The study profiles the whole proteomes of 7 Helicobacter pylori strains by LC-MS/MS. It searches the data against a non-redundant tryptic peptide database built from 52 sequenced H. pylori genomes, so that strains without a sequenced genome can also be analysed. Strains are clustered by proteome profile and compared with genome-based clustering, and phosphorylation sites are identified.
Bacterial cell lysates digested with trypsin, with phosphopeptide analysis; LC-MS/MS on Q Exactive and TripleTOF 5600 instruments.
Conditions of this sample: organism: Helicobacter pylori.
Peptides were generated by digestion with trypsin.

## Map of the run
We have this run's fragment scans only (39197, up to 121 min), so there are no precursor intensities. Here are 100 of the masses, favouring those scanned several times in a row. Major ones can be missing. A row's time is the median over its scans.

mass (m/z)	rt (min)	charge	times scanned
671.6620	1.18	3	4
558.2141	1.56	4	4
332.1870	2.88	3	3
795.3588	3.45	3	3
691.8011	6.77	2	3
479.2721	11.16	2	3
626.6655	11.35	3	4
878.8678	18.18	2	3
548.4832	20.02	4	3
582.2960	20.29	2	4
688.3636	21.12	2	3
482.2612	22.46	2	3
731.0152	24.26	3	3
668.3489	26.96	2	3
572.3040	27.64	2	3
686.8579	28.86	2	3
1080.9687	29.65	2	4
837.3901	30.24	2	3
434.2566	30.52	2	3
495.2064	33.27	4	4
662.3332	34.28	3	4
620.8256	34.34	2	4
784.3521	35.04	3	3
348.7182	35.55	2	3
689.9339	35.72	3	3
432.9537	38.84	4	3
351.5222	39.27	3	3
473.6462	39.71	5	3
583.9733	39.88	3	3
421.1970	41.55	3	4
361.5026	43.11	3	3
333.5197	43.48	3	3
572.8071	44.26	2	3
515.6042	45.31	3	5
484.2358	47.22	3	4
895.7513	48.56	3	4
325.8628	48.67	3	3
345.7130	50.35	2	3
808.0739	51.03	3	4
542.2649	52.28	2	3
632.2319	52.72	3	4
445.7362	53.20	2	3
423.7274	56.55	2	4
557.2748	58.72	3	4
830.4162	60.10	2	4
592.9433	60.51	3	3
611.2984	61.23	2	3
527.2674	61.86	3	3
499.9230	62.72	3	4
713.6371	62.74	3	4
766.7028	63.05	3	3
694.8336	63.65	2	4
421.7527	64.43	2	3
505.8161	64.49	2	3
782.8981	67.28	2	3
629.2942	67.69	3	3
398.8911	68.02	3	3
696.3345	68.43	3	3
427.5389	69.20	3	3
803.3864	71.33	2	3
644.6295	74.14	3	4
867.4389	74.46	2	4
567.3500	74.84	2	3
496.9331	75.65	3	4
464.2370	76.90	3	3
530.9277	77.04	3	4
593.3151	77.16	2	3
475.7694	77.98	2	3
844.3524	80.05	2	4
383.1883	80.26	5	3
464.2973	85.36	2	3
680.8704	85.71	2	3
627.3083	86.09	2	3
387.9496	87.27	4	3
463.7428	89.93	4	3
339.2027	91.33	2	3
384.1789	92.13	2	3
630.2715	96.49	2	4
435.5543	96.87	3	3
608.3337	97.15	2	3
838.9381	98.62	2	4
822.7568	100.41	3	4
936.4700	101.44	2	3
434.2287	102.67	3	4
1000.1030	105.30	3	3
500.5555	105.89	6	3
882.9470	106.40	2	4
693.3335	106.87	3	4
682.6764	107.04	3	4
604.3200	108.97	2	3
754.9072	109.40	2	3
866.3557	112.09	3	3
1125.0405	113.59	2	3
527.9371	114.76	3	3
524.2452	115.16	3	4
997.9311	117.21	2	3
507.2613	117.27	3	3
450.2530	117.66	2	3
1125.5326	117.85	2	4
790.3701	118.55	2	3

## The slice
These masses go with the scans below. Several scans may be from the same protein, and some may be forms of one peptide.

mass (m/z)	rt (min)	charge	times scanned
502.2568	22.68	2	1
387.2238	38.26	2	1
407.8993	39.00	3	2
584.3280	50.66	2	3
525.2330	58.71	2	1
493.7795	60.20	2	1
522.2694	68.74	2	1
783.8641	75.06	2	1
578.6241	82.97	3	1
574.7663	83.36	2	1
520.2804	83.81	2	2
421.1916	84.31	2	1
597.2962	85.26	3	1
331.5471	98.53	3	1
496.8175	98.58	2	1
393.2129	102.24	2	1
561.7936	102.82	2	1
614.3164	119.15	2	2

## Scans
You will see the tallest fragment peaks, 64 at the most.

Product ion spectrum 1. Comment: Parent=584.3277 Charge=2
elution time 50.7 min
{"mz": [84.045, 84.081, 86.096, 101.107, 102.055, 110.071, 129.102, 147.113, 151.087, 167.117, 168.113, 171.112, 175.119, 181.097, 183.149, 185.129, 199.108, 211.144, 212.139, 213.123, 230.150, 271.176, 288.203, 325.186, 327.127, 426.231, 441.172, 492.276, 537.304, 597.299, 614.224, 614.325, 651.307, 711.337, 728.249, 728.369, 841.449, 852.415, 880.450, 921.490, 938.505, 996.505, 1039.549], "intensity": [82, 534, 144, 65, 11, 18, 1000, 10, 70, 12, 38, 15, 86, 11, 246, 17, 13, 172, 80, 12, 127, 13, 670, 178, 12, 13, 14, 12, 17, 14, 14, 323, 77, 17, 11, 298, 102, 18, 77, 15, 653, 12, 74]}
Fragment matches: 175.119 y1 +R, 288.203 y2 +L, 614.325 y5 +PND, 728.369 y6 +N, 841.449 y7 +L, 938.505 y8 +P, 1039.549 y9 +T, 230.150 b2 +KT, 880.450 b8, 271.176 y2-17, 597.299 y5-17, 711.337 y6-17, 212.139 b2-18, 213.123 b2-17, 537.304 b5-17, 101.107 a1, 171.112 int(TP-28), 181.097 int(TP-18), 183.149 int(PL-28), 199.108 int(TP), 211.144 int(PL), 325.186 int(PLN), 327.127 int(PND), 441.172 int(NPND), 651.307 int(PLNPND), 84.081 immonium K-17, 86.096 immonium L/I
Possible sequences:
1) KTPLNPNDLR [50%]
2) KTPINPNDLR [50%]
From: Cag pathogenicity island protein 3 (cag3, A0A2Z5VEI8)

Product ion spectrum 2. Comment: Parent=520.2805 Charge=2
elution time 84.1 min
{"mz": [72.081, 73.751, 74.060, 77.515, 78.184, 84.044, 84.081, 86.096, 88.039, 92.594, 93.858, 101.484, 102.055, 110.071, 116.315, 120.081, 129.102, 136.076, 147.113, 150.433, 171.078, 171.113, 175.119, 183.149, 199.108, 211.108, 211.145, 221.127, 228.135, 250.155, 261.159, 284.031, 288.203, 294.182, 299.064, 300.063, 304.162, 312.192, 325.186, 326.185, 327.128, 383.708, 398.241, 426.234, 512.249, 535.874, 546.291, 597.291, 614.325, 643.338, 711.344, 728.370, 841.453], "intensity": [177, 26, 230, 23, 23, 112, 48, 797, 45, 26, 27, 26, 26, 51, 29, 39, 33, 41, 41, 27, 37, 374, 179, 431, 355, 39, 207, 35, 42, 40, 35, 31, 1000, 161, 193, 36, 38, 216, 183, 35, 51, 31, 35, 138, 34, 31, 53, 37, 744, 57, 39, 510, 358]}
Fragment matches: 175.119 y1 +R, 288.203 y2 +L, 614.325 y5 +PND, 728.370 y6 +N, 841.453 y7 +L, 199.108 b2 +TP, 312.192 b3 +L, 426.234 b4 +N, 711.344 y6-17, 294.182 b3-18, 74.060 a1, 171.113 a2, 398.241 a4, 183.149 int(PL-28), 211.145 int(PL), 228.135 int(LN), 325.186 int(PLN), 327.128 int(PND), 86.096 immonium L/I, 88.039 immonium D
Possible sequences:
1) TPLNPNDLR [50%]
2) TPINPNDLR [50%]
From: Cag pathogenicity island protein 3 (cag3, A0A2Z5VEI8)

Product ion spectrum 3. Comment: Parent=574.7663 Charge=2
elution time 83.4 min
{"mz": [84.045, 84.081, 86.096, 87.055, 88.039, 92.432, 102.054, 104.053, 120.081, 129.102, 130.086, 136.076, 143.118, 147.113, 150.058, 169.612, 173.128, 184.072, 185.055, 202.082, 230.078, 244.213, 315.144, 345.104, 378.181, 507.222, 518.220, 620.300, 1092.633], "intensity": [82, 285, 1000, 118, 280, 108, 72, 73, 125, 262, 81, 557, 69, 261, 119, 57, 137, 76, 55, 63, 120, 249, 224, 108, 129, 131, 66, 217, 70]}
Fragment matches: 147.113 y1 +K, 378.181 y3 +C[Carbamidomethyl]A, 507.222 y4 +E, 230.078 b2 +ND, 345.104 b3 +D, 129.102 y1-18, 130.086 y1-17, 87.055 a1, 202.082 a2, 84.045 immonium E-18, 84.081 immonium K-17, 86.096 immonium L/I, 88.039 immonium D, 102.054 immonium E
Possible sequences:
1) NDDALLEC[Carbamidomethyl]AK [99%]
From: Carbamoyltransferase (hypF, A0AB37V0L9)

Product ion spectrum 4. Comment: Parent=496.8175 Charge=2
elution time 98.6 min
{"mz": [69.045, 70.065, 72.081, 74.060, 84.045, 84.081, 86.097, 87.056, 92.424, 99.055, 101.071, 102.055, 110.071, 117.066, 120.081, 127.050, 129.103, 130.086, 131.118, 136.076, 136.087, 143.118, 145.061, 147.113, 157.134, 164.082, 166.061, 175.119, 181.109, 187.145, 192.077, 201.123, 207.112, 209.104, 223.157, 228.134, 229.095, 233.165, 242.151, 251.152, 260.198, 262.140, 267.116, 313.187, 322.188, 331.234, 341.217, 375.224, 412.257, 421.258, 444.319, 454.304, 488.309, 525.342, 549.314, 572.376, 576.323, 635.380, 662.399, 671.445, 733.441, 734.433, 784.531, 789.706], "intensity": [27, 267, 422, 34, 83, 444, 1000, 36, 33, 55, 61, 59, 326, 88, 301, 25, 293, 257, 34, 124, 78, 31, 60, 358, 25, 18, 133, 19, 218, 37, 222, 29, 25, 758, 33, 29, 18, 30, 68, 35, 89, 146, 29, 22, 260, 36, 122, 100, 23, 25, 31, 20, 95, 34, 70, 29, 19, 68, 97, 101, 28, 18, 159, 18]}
Fragment matches: 147.113 y1 +K, 260.198 y2 +L, 331.234 y3 +A, 444.319 y4 +L, 572.376 y5 +Q, 671.445 y6 +V, 784.531 y7 +L, 209.104 b2 +AH, 322.188 b3 +L, 421.258 b4 +V, 549.314 b5 +Q, 662.399 b6 +L, 733.441 b7 +A, 129.103 y1-18, 130.086 y1-17, 181.109 a2, 488.309 precursor-17^2, 223.157 int(HL-28), 228.134 int(VQ), 242.151 int(QL), 251.152 int(HL), 313.187 int(QLA), 341.217 int(LVQ), 412.257 int(VQLA), 454.304 int(LVQL), 72.081 immonium V, 84.045 immonium Q-17, 84.081 immonium K-17, 86.097 immonium L/I, 101.071 immonium Q, 110.071 immonium H
Possible sequences:
1) AHLVQLALK [99%]
From: 1-deoxy-D-xylulose-5-phosphate synthase (dxs, A0A7K1NZ76)

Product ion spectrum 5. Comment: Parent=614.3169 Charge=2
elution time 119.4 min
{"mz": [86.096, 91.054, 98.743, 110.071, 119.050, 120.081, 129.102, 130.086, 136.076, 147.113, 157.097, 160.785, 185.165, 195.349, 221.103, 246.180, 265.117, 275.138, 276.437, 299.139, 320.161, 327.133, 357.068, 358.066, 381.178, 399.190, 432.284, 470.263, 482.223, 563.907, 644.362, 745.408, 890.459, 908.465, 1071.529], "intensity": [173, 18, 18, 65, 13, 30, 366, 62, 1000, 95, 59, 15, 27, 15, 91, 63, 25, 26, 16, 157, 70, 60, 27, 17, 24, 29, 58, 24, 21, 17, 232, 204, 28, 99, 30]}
Fragment matches: 147.113 y1 +K, 246.180 y2 +V, 432.284 y4 +SV, 644.362 y6 +PD, 745.408 y7 +T, 908.465 y8 +Y, 1071.529 y9 +Y, 157.097 b2 +GV, 320.161 b3 +Y, 130.086 y1-17, 890.459 y8-18, 129.102 a2, 265.117 int(YT), 299.139 int(YY-28), 327.133 int(YY), 399.190 int(PDSV), 136.076 immonium Y
Possible sequences:
1) GVYYTPDSVVK [99%]
From: site-specific DNA-methyltransferase (adenine-specific) (DD776_07450, A0A496J5T8)

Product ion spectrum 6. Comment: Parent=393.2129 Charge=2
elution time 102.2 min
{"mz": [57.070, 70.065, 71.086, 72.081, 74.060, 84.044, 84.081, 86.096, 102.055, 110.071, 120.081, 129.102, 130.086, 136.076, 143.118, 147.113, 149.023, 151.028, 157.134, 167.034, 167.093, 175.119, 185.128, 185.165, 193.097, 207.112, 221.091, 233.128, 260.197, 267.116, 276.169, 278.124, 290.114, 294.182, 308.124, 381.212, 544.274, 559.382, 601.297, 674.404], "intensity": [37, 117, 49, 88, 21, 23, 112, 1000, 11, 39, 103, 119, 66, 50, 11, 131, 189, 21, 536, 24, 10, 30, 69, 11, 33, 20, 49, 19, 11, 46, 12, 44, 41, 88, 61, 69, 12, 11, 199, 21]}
Fragment matches: 147.113 y1 +K, 294.182 y2 +F, 381.212 y3 +S, 544.274 y4 +Y, 601.297 y5 +G, 185.128 b2 +AL, 129.102 y1-18, 130.086 y1-17, 276.169 y2-18, 157.134 a2, 193.097 int(GY-28), 221.091 int(GY), 290.114 int(GYS-18), 308.124 int(GYS), 84.081 immonium K-17, 86.096 immonium L/I, 120.081 immonium F, 136.076 immonium Y
Possible sequences:
1) ALGYSFK [99%]
From: Ribonuclease 3 (rnc, P56118)

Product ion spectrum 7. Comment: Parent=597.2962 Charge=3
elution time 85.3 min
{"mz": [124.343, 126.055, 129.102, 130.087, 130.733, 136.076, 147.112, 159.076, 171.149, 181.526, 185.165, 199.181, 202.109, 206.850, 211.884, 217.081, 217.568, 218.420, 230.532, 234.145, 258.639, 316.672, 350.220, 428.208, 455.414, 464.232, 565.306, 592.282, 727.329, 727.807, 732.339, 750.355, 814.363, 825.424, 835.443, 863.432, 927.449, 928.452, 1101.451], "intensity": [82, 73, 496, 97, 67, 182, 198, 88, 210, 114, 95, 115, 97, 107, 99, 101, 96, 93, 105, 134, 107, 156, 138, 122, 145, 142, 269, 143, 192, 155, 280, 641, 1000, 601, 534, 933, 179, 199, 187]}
Fragment matches: 147.112 y1 +K, 234.145 y2 +S, 727.329 y6, 814.363 y7 +S, 927.449 y8 +I, 464.232 b3 +[Carbamidomethyl]-RSY, 592.282 b4 +Q, 750.355 b6 +GT, 863.432 b7 +L, 129.102 y1-18, 130.087 y1-17, 732.339 b6-18, 835.443 a7, 159.076 int(GT), 217.081 int(SE), 136.076 immonium Y, 928.452 y8 M+1
Possible sequences:
1) [Carbamidomethyl]-RSYQGTLISENSYSK [70%]
2) other [30%]
From: Cag pathogenicity island protein 3 (cag3, A0A2Z5VEI8), if the peptide is right

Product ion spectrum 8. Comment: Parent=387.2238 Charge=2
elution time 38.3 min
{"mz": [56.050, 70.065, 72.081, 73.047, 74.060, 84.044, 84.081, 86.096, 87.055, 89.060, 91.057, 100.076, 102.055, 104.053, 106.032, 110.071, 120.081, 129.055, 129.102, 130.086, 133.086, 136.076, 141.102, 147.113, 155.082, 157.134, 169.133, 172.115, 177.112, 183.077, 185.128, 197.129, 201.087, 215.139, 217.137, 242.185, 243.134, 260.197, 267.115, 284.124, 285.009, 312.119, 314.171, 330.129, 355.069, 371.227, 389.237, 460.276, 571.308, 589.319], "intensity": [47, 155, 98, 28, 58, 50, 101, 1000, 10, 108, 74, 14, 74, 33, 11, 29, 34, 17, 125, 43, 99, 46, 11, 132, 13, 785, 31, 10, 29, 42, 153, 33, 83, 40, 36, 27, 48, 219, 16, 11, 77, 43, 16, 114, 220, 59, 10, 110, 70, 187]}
Fragment matches: 147.113 y1 +K, 260.197 y2 +L, 389.237 y3 +E, 460.276 y4 +A, 589.319 y5 +E, 185.128 b2 +AL, 314.171 b3 +E, 129.102 y1-18, 130.086 y1-17, 242.185 y2-18, 371.227 y3-18, 571.308 y5-18, 157.134 a2, 183.077 int(EA-18), 201.087 int(EA), 215.139 int(LE-28), 243.134 int(LE), 312.119 int(EAE-18), 330.129 int(EAE), 84.044 immonium E-18, 84.081 immonium K-17, 86.096 immonium L/I, 102.055 immonium E
Possible sequences:
1) ALEAELK [98%]
From: Cag pathogenicity island protein 3 (cag3, A0A2Z5VEI8)

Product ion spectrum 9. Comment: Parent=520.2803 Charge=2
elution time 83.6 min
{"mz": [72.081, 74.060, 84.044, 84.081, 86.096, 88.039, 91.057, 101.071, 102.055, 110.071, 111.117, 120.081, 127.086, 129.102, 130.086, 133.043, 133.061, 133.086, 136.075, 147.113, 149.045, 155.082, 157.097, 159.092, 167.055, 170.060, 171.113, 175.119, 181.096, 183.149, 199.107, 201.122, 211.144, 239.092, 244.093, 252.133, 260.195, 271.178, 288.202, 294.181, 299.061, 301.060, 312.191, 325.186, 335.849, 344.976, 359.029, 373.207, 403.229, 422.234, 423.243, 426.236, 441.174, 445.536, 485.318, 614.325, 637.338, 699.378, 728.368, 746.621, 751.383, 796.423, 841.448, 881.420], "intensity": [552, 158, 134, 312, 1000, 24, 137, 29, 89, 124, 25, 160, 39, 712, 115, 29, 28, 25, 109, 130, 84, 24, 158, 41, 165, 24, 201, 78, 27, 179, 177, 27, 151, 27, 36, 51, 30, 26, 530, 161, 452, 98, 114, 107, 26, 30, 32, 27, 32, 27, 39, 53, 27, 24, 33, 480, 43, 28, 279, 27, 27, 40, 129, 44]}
Fragment matches: 175.119 y1 +R, 288.202 y2 +L, 403.229 y3 +D, 614.325 y5 +PN, 728.368 y6 +N, 841.448 y7 +L, 199.107 b2 +TP, 312.191 b3 +L, 426.236 b4 +N, 271.178 y2-17, 181.096 b2-18, 294.181 b3-18, 74.060 a1, 171.113 a2, 183.149 int(PL-28), 211.144 int(PL), 325.186 int(PLN), 441.174 int(NPND), 86.096 immonium L/I, 88.039 immonium D
Possible sequences:
1) TPLNPNDLR [50%]
2) TPINPNDLR [50%]
From: Cag pathogenicity island protein 3 (cag3, A0A2Z5VEI8)

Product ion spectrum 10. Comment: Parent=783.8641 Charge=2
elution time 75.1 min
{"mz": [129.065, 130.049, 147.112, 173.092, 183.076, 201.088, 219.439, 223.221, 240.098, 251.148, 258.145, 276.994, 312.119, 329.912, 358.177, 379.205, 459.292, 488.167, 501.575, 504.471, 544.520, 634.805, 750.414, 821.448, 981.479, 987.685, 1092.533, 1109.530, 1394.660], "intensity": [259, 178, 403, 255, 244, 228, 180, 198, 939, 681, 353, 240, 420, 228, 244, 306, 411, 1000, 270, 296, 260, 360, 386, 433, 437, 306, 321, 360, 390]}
Fragment matches: 147.112 y1 +K, 459.292 y4 +ALQ, 750.414 y6 +YQ, 821.448 y7 +A, 981.479 y8 +C[Carbamidomethyl], 1109.530 y9 +Q, 201.088 b2 +EA, 258.145 y2-17, 183.076 b2-18, 312.119 b3-18, 173.092 a2
Possible sequences:
1) EAEQQC[Carbamidomethyl]AYQALQK [99%]
From: Ribonuclease 3 (rnc, P56118)

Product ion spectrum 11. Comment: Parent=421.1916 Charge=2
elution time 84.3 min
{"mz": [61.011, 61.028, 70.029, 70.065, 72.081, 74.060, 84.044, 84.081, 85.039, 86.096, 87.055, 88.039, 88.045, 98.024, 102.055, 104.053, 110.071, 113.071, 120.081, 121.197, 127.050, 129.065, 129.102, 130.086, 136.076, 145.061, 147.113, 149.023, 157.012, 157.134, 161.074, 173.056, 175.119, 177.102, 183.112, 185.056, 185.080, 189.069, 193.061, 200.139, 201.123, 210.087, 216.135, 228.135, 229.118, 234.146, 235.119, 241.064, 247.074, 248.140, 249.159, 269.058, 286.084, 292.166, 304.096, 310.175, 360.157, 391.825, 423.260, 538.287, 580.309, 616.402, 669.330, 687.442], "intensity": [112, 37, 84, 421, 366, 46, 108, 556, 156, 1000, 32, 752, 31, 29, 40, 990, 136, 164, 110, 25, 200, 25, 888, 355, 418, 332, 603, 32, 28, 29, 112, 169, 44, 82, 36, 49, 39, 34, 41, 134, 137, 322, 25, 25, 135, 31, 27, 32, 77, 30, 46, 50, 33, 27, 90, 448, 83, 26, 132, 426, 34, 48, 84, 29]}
Fragment matches: 147.113 y1 +K, 310.175 y2 +Y, 423.260 y3 +L, 538.287 y4 +D, 669.330 y5 +M, 173.056 b2 +DG, 304.096 b3 +M, 129.102 y1-18, 130.086 y1-17, 292.166 y2-18, 286.084 b3-18, 88.039 a1, 145.061 a2, 161.074 int(GM-28), 189.069 int(GM), 201.123 int(DL-28), 229.118 int(DL), 247.074 int(MD), 360.157 int(MDL), 84.081 immonium K-17, 86.096 immonium L/I, 104.053 immonium M, 136.076 immonium Y
Possible sequences:
1) DGMDLYK [99%]
From: Exodeoxyribonuclease 7 small subunit (xseB, A0ABD4B6E3)

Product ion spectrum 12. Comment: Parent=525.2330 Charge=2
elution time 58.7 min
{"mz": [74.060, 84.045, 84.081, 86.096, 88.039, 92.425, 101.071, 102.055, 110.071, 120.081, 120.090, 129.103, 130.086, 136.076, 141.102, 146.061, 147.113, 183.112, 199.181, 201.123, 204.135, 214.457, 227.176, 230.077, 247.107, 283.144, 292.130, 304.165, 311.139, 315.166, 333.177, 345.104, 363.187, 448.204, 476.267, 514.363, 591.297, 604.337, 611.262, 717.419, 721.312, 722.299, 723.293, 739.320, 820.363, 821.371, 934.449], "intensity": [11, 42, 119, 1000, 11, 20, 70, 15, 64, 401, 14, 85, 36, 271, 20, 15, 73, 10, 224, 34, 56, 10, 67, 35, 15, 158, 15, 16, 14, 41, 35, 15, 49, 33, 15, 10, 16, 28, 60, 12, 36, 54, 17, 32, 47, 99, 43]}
Fragment matches: 147.113 y1 +K, 204.135 y2 +G, 333.177 y3 +E, 448.204 y4 +D, 611.262 y5 +Y, 739.320 y6 +Q, 311.139 b2 +FY, 129.103 y1-18, 130.086 y1-17, 315.166 y3-18, 721.312 y6-18, 722.299 y6-17, 283.144 a2, 84.045 immonium E-18, 84.081 immonium K-17, 88.039 immonium D, 101.071 immonium Q, 102.055 immonium E, 120.081 immonium F, 136.076 immonium Y
Possible sequences:
1) FYQYDEGK [99%]
From: Ribonuclease 3 (rnc, P56118)

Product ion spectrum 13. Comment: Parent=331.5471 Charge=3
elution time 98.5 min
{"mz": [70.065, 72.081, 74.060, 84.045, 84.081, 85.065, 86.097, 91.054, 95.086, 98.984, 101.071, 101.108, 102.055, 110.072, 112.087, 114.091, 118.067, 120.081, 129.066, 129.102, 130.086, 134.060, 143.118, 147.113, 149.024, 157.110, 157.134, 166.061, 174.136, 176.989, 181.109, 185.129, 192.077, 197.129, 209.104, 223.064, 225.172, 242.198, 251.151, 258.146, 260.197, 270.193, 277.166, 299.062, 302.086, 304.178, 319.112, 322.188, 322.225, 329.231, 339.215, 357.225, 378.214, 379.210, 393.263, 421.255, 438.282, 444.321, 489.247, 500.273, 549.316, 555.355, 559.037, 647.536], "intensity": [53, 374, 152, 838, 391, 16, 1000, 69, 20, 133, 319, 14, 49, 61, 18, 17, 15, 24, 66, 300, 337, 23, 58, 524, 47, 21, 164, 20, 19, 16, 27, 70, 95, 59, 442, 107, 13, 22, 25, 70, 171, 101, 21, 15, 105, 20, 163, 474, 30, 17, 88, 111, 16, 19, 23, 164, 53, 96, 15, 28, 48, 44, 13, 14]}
Same neutral mass as scan 4, in a different charge state and at about the same time. Recurring here: scan 4's b2, b3, b4, b5, y1, y2 and y4.
Fragment matches: 147.113 y1 +K, 74.060 y1^2, 260.197 y2 +L, 444.321 y4 +LA, 209.104 b2 +AH, 322.188 b3 +L, 421.255 b4 +V, 549.316 b5 +Q, 129.102 y1-18, 130.086 y1-17, 555.355 y5-17, 304.178 b3-18, 181.109 a2, 393.263 a4, 157.134 int(LA-28), 185.129 int(LA), 251.151 int(HL), 72.081 immonium V, 84.045 immonium Q-17, 84.081 immonium K-17, 86.097 immonium L/I, 101.071 immonium Q, 101.108 immonium K, 110.072 immonium H
Possible sequences:
1) AHLVQLALK [99%]
From: 1-deoxy-D-xylulose-5-phosphate synthase (dxs, A0A7K1NZ76)

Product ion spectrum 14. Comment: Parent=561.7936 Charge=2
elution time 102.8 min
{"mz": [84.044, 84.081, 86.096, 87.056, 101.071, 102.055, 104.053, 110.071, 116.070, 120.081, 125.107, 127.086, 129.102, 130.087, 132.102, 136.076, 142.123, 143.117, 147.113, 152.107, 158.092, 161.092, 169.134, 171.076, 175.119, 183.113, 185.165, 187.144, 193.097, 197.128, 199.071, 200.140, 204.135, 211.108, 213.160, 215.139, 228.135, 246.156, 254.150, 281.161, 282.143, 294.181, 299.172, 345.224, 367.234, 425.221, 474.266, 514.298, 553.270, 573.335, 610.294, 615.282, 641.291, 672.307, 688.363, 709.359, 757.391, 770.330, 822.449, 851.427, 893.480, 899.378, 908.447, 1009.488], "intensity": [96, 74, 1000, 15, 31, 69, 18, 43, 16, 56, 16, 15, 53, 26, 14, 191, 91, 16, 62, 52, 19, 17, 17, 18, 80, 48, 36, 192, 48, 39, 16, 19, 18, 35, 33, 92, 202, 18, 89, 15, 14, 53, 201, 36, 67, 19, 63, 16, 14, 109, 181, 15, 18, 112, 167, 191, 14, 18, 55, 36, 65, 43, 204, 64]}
Fragment matches: 175.119 y1 +R, 246.156 y2 +A, 345.224 y3 +V, 474.266 y4 +E, 573.335 y5 +V, 688.363 y6 +D, 851.427 y7 +Y, 908.447 y8 +G, 1009.488 y9 +T, 215.139 b2 +LT, 158.092 y1-17, 197.128 b2-18, 254.150 b3-18, 187.144 a2, 84.044 immonium E-18, 86.096 immonium L/I, 102.055 immonium E, 136.076 immonium Y
Possible sequences:
1) LTGYDVEVAR [99%]
From: Amino acid ABC transporter substrate-binding protein (EC518_06460, A0A438XNQ1)
Further peaks fit a co-eluting peptide: LNALVGYSQR, charge 2, m/z 560.81; its peaks: 228.135 b2, 299.172 b3, 553.270 y4, 610.294 y5, 709.359 y6, 822.449 y7, 893.480 y8

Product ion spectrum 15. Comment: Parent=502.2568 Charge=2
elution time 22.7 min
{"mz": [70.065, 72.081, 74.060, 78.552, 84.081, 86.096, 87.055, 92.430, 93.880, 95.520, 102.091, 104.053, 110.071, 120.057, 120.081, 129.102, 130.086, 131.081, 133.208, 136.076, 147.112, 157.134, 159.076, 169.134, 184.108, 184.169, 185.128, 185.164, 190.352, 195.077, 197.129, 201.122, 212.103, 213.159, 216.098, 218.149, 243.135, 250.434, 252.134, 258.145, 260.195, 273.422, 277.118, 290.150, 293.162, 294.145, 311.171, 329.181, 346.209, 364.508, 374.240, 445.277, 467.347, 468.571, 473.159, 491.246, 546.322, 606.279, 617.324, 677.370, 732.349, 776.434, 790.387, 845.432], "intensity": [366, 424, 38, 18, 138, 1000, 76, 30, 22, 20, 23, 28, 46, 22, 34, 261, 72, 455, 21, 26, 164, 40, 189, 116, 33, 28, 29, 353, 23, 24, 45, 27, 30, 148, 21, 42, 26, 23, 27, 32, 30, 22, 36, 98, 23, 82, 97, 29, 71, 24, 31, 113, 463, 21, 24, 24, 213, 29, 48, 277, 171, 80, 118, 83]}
Fragment matches: 147.112 y1 +K, 260.195 y2 +I, 374.240 y3 +N, 617.324 y5 +NE, 732.349 y6 +D, 845.432 y7 +L, 159.076 b2 +SA, 129.102 y1-18, 130.086 y1-17, 243.135 y4-18^2, 131.081 a2, 473.159 int(DNEN), 84.081 immonium K-17, 86.096 immonium L/I, 87.055 immonium N
Possible sequences:
1) SALDNENIK [99%]
From: site-specific DNA-methyltransferase (adenine-specific) (DD776_07450, A0A496J5T8)

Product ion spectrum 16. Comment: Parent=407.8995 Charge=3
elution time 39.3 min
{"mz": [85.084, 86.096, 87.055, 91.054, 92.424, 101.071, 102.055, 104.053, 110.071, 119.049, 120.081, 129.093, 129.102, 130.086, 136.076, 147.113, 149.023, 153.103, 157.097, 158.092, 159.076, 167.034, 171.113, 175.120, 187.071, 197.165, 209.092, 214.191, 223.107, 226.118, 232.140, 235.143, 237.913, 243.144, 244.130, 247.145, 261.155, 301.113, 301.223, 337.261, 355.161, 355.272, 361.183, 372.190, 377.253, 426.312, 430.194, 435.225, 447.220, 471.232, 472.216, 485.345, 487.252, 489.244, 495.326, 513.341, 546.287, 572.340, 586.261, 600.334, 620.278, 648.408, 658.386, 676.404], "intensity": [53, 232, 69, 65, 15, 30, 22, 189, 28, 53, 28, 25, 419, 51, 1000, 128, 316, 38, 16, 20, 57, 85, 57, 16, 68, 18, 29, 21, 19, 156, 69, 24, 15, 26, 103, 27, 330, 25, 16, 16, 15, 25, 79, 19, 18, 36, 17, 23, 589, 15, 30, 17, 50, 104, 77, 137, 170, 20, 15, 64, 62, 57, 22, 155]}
Fragment matches: 147.113 y1 +K, 261.155 y2 +N, 447.220 y4 +GE, 546.287 y5 +V, 355.272 b3 +KII, 426.312 b4 +A, 513.341 b5 +S, 676.404 b6 +Y, 129.102 y1-18, 130.086 y1-17, 243.144 y2-18, 244.130 y2-17, 372.190 y3-18, 430.194 y4-17, 337.261 b3-18, 495.326 b5-18, 658.386 b6-18, 214.191 a2, 485.345 a5, 648.408 a6, 157.097 int(VG), 159.076 int(AS), 187.071 int(GE), 301.113 int(GEN), 435.225 int(IASY), 86.096 immonium L/I, 87.055 immonium N, 102.055 immonium E, 136.076 immonium Y
Possible sequences:
1) KIIASYVGENK [99%]
From: Succinyl-CoA:3-ketoacid coenzyme A transferase subunit A (scoA, Q9ZLE3)

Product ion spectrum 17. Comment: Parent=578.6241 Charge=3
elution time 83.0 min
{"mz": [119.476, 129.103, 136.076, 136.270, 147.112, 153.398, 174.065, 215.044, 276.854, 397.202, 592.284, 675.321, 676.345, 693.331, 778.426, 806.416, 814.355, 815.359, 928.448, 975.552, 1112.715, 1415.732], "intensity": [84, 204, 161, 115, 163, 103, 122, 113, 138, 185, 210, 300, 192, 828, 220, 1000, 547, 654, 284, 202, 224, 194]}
Fragment matches: 147.112 y1 +K, 397.202 y3 +YS, 814.355 y7, 592.284 b5, 693.331 b6 +T, 806.416 b7 +L, 129.103 y1-18, 675.321 b6-18, 136.076 immonium Y, 815.359 y7 M+1
Possible sequences:
1) RSYQGTLISENSYSK as its M+1 isotope [90%]
From: Cag pathogenicity island protein 3 (cag3, A0A2Z5VEI8)

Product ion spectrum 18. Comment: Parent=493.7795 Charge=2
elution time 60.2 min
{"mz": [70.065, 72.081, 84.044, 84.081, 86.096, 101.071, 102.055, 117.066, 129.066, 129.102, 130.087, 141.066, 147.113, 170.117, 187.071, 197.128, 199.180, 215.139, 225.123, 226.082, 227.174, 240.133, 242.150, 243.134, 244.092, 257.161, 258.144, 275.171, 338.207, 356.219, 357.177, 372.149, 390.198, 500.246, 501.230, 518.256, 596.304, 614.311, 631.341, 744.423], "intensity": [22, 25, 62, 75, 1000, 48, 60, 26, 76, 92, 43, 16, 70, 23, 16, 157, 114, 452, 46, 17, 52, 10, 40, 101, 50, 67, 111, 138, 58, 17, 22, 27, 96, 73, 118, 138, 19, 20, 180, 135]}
Fragment matches: 147.113 y1 +K, 275.171 y2 +Q, 390.198 y3 +D, 518.256 y4 +Q, 631.341 y5 +L, 744.423 y6 +L, 243.134 b2 +EI, 356.219 b3 +L, 129.102 y1-18, 130.087 y1-17, 257.161 y2-18, 258.144 y2-17, 500.246 y4-18, 501.230 y4-17, 614.311 y5-17, 225.123 b2-18, 338.207 b3-18, 102.055 a1, 215.139 a2, 199.180 int(IL-28), 227.174 int(IL), 242.150 int(LQ), 244.092 int(QD), 357.177 int(LQD), 372.149 int(QDQ), 84.044 immonium E-18, 84.081 immonium K-17, 86.096 immonium L/I, 101.071 immonium Q
Possible sequences:
1) EILLQDQK [99%]
From: Ribosome maturation factor RimM (rimM, A0A7K1P0R3)

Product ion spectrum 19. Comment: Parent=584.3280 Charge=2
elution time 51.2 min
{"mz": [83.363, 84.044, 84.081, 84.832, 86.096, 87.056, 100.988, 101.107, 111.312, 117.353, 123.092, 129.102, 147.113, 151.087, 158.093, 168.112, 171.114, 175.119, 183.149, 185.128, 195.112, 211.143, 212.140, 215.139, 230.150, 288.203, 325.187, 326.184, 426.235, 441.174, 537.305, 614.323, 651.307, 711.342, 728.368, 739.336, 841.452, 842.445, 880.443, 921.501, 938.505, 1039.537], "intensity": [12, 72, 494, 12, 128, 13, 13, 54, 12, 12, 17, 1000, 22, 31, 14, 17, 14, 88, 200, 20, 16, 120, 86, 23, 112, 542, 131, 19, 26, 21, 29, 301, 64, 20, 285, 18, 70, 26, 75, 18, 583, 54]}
Fragment matches: 175.119 y1 +R, 288.203 y2 +L, 614.323 y5 +PND, 728.368 y6 +N, 841.452 y7 +L, 938.505 y8 +P, 230.150 b2 +KT, 880.443 b8, 158.093 y1-17, 711.342 y6-17, 212.140 b2-18, 537.305 b5-17, 101.107 a1, 183.149 int(PL-28), 211.143 int(PL), 325.187 int(PLN), 426.235 int(TPLN), 441.174 int(NPND), 651.307 int(PLNPND), 84.081 immonium K-17, 86.096 immonium L/I, 87.056 immonium N
Possible sequences:
1) KTPLNPNDLR [50%]
2) KTPINPNDLR [50%]
From: Cag pathogenicity island protein 3 (cag3, A0A2Z5VEI8)

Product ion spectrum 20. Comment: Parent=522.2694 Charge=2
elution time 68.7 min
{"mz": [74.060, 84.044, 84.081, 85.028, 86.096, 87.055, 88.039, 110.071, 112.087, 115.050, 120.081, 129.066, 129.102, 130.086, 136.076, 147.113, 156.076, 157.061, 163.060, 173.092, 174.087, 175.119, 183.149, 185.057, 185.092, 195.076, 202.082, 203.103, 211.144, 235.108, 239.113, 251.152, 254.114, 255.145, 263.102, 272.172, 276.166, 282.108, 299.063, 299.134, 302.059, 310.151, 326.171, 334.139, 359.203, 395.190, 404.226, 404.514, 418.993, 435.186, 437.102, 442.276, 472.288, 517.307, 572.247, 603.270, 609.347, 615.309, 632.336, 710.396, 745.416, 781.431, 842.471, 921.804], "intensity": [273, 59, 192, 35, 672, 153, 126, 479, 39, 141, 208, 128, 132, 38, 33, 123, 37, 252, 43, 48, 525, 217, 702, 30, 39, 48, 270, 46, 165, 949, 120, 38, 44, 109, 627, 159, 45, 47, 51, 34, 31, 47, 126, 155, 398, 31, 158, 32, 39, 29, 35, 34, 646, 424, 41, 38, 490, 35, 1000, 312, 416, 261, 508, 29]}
Fragment matches: 175.119 y1 +R, 272.172 y2 +P, 359.203 y3 +S, 472.288 y4 +L, 609.347 y5 +H, 710.396 y6 +T, 781.431 y7 +A, 263.102 b2 +DF, 334.139 b3 +A, 435.186 b4 +T, 572.247 b5 +H, 255.145 y2-17, 88.039 a1, 235.108 a2, 173.092 int(AT), 185.092 int(SP), 239.113 int(TH), 251.152 int(HL), 310.151 int(ATH), 74.060 immonium T, 86.096 immonium L/I, 110.071 immonium H, 112.087 immonium R-17, 120.081 immonium F
Possible sequences:
1) DFATHLSPR [99%]
From: a variant or close relative of site-specific DNA-methyltransferase (adenine-specific) (DD776_07450, A0A496J5T8)

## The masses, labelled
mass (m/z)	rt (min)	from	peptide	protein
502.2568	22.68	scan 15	SALDNENIK	site-specific DNA-methyltransferase (adenine-specific) (A0A496J5T8)
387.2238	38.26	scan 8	ALEAELK	cag3
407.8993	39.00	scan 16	KIIASYVGENK	scoA
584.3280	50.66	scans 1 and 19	KTPLNPNDLR (I or L uncertain)	cag3
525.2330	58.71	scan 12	FYQYDEGK	rnc
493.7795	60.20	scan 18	EILLQDQK	rimM
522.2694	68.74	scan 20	DFATHLSPR	a variant or close relative of site-specific DNA-methyltransferase (adenine-specific) (A0A496J5T8)
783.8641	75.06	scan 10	EAEQQC[Carbamidomethyl]AYQALQK	rnc
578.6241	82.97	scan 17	RSYQGTLISENSYSK as its M+1 isotope	cag3
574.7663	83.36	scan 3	NDDALLEC[Carbamidomethyl]AK	hypF
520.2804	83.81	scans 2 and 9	TPLNPNDLR (I or L uncertain)	cag3
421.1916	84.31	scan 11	DGMDLYK	xseB
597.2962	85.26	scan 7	[Carbamidomethyl]-RSYQGTLISENSYSK (uncertain)	cag3, if the peptide is right
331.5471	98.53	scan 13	AHLVQLALK	dxs
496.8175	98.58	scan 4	AHLVQLALK	dxs
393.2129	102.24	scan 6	ALGYSFK	rnc
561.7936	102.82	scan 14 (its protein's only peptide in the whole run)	LTGYDVEVAR	Amino acid ABC transporter substrate-binding protein (A0A438XNQ1) (rests on one peptide)
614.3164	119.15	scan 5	GVYYTPDSVVK	site-specific DNA-methyltransferase (adenine-specific) (A0A496J5T8)

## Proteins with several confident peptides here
- Scans 1, 2, 8, 9, 17 and 19: 4 peptides of Cag pathogenicity island protein 3 (cag3, A0A2Z5VEI8). These scans cover residues 333-339 and 386-410 of its 481 residues. Scan 7 may belong here too.
- Scans 5, 15 and 20: 3 peptides of site-specific DNA-methyltransferase (adenine-specific) (DD776_07450, A0A496J5T8) or of its close relatives.
- Scans 6, 10 and 12: 3 peptides of Ribonuclease 3 (rnc, P56118). These scans cover residues 24-30, 73-80 and 222-234 of its 239 residues.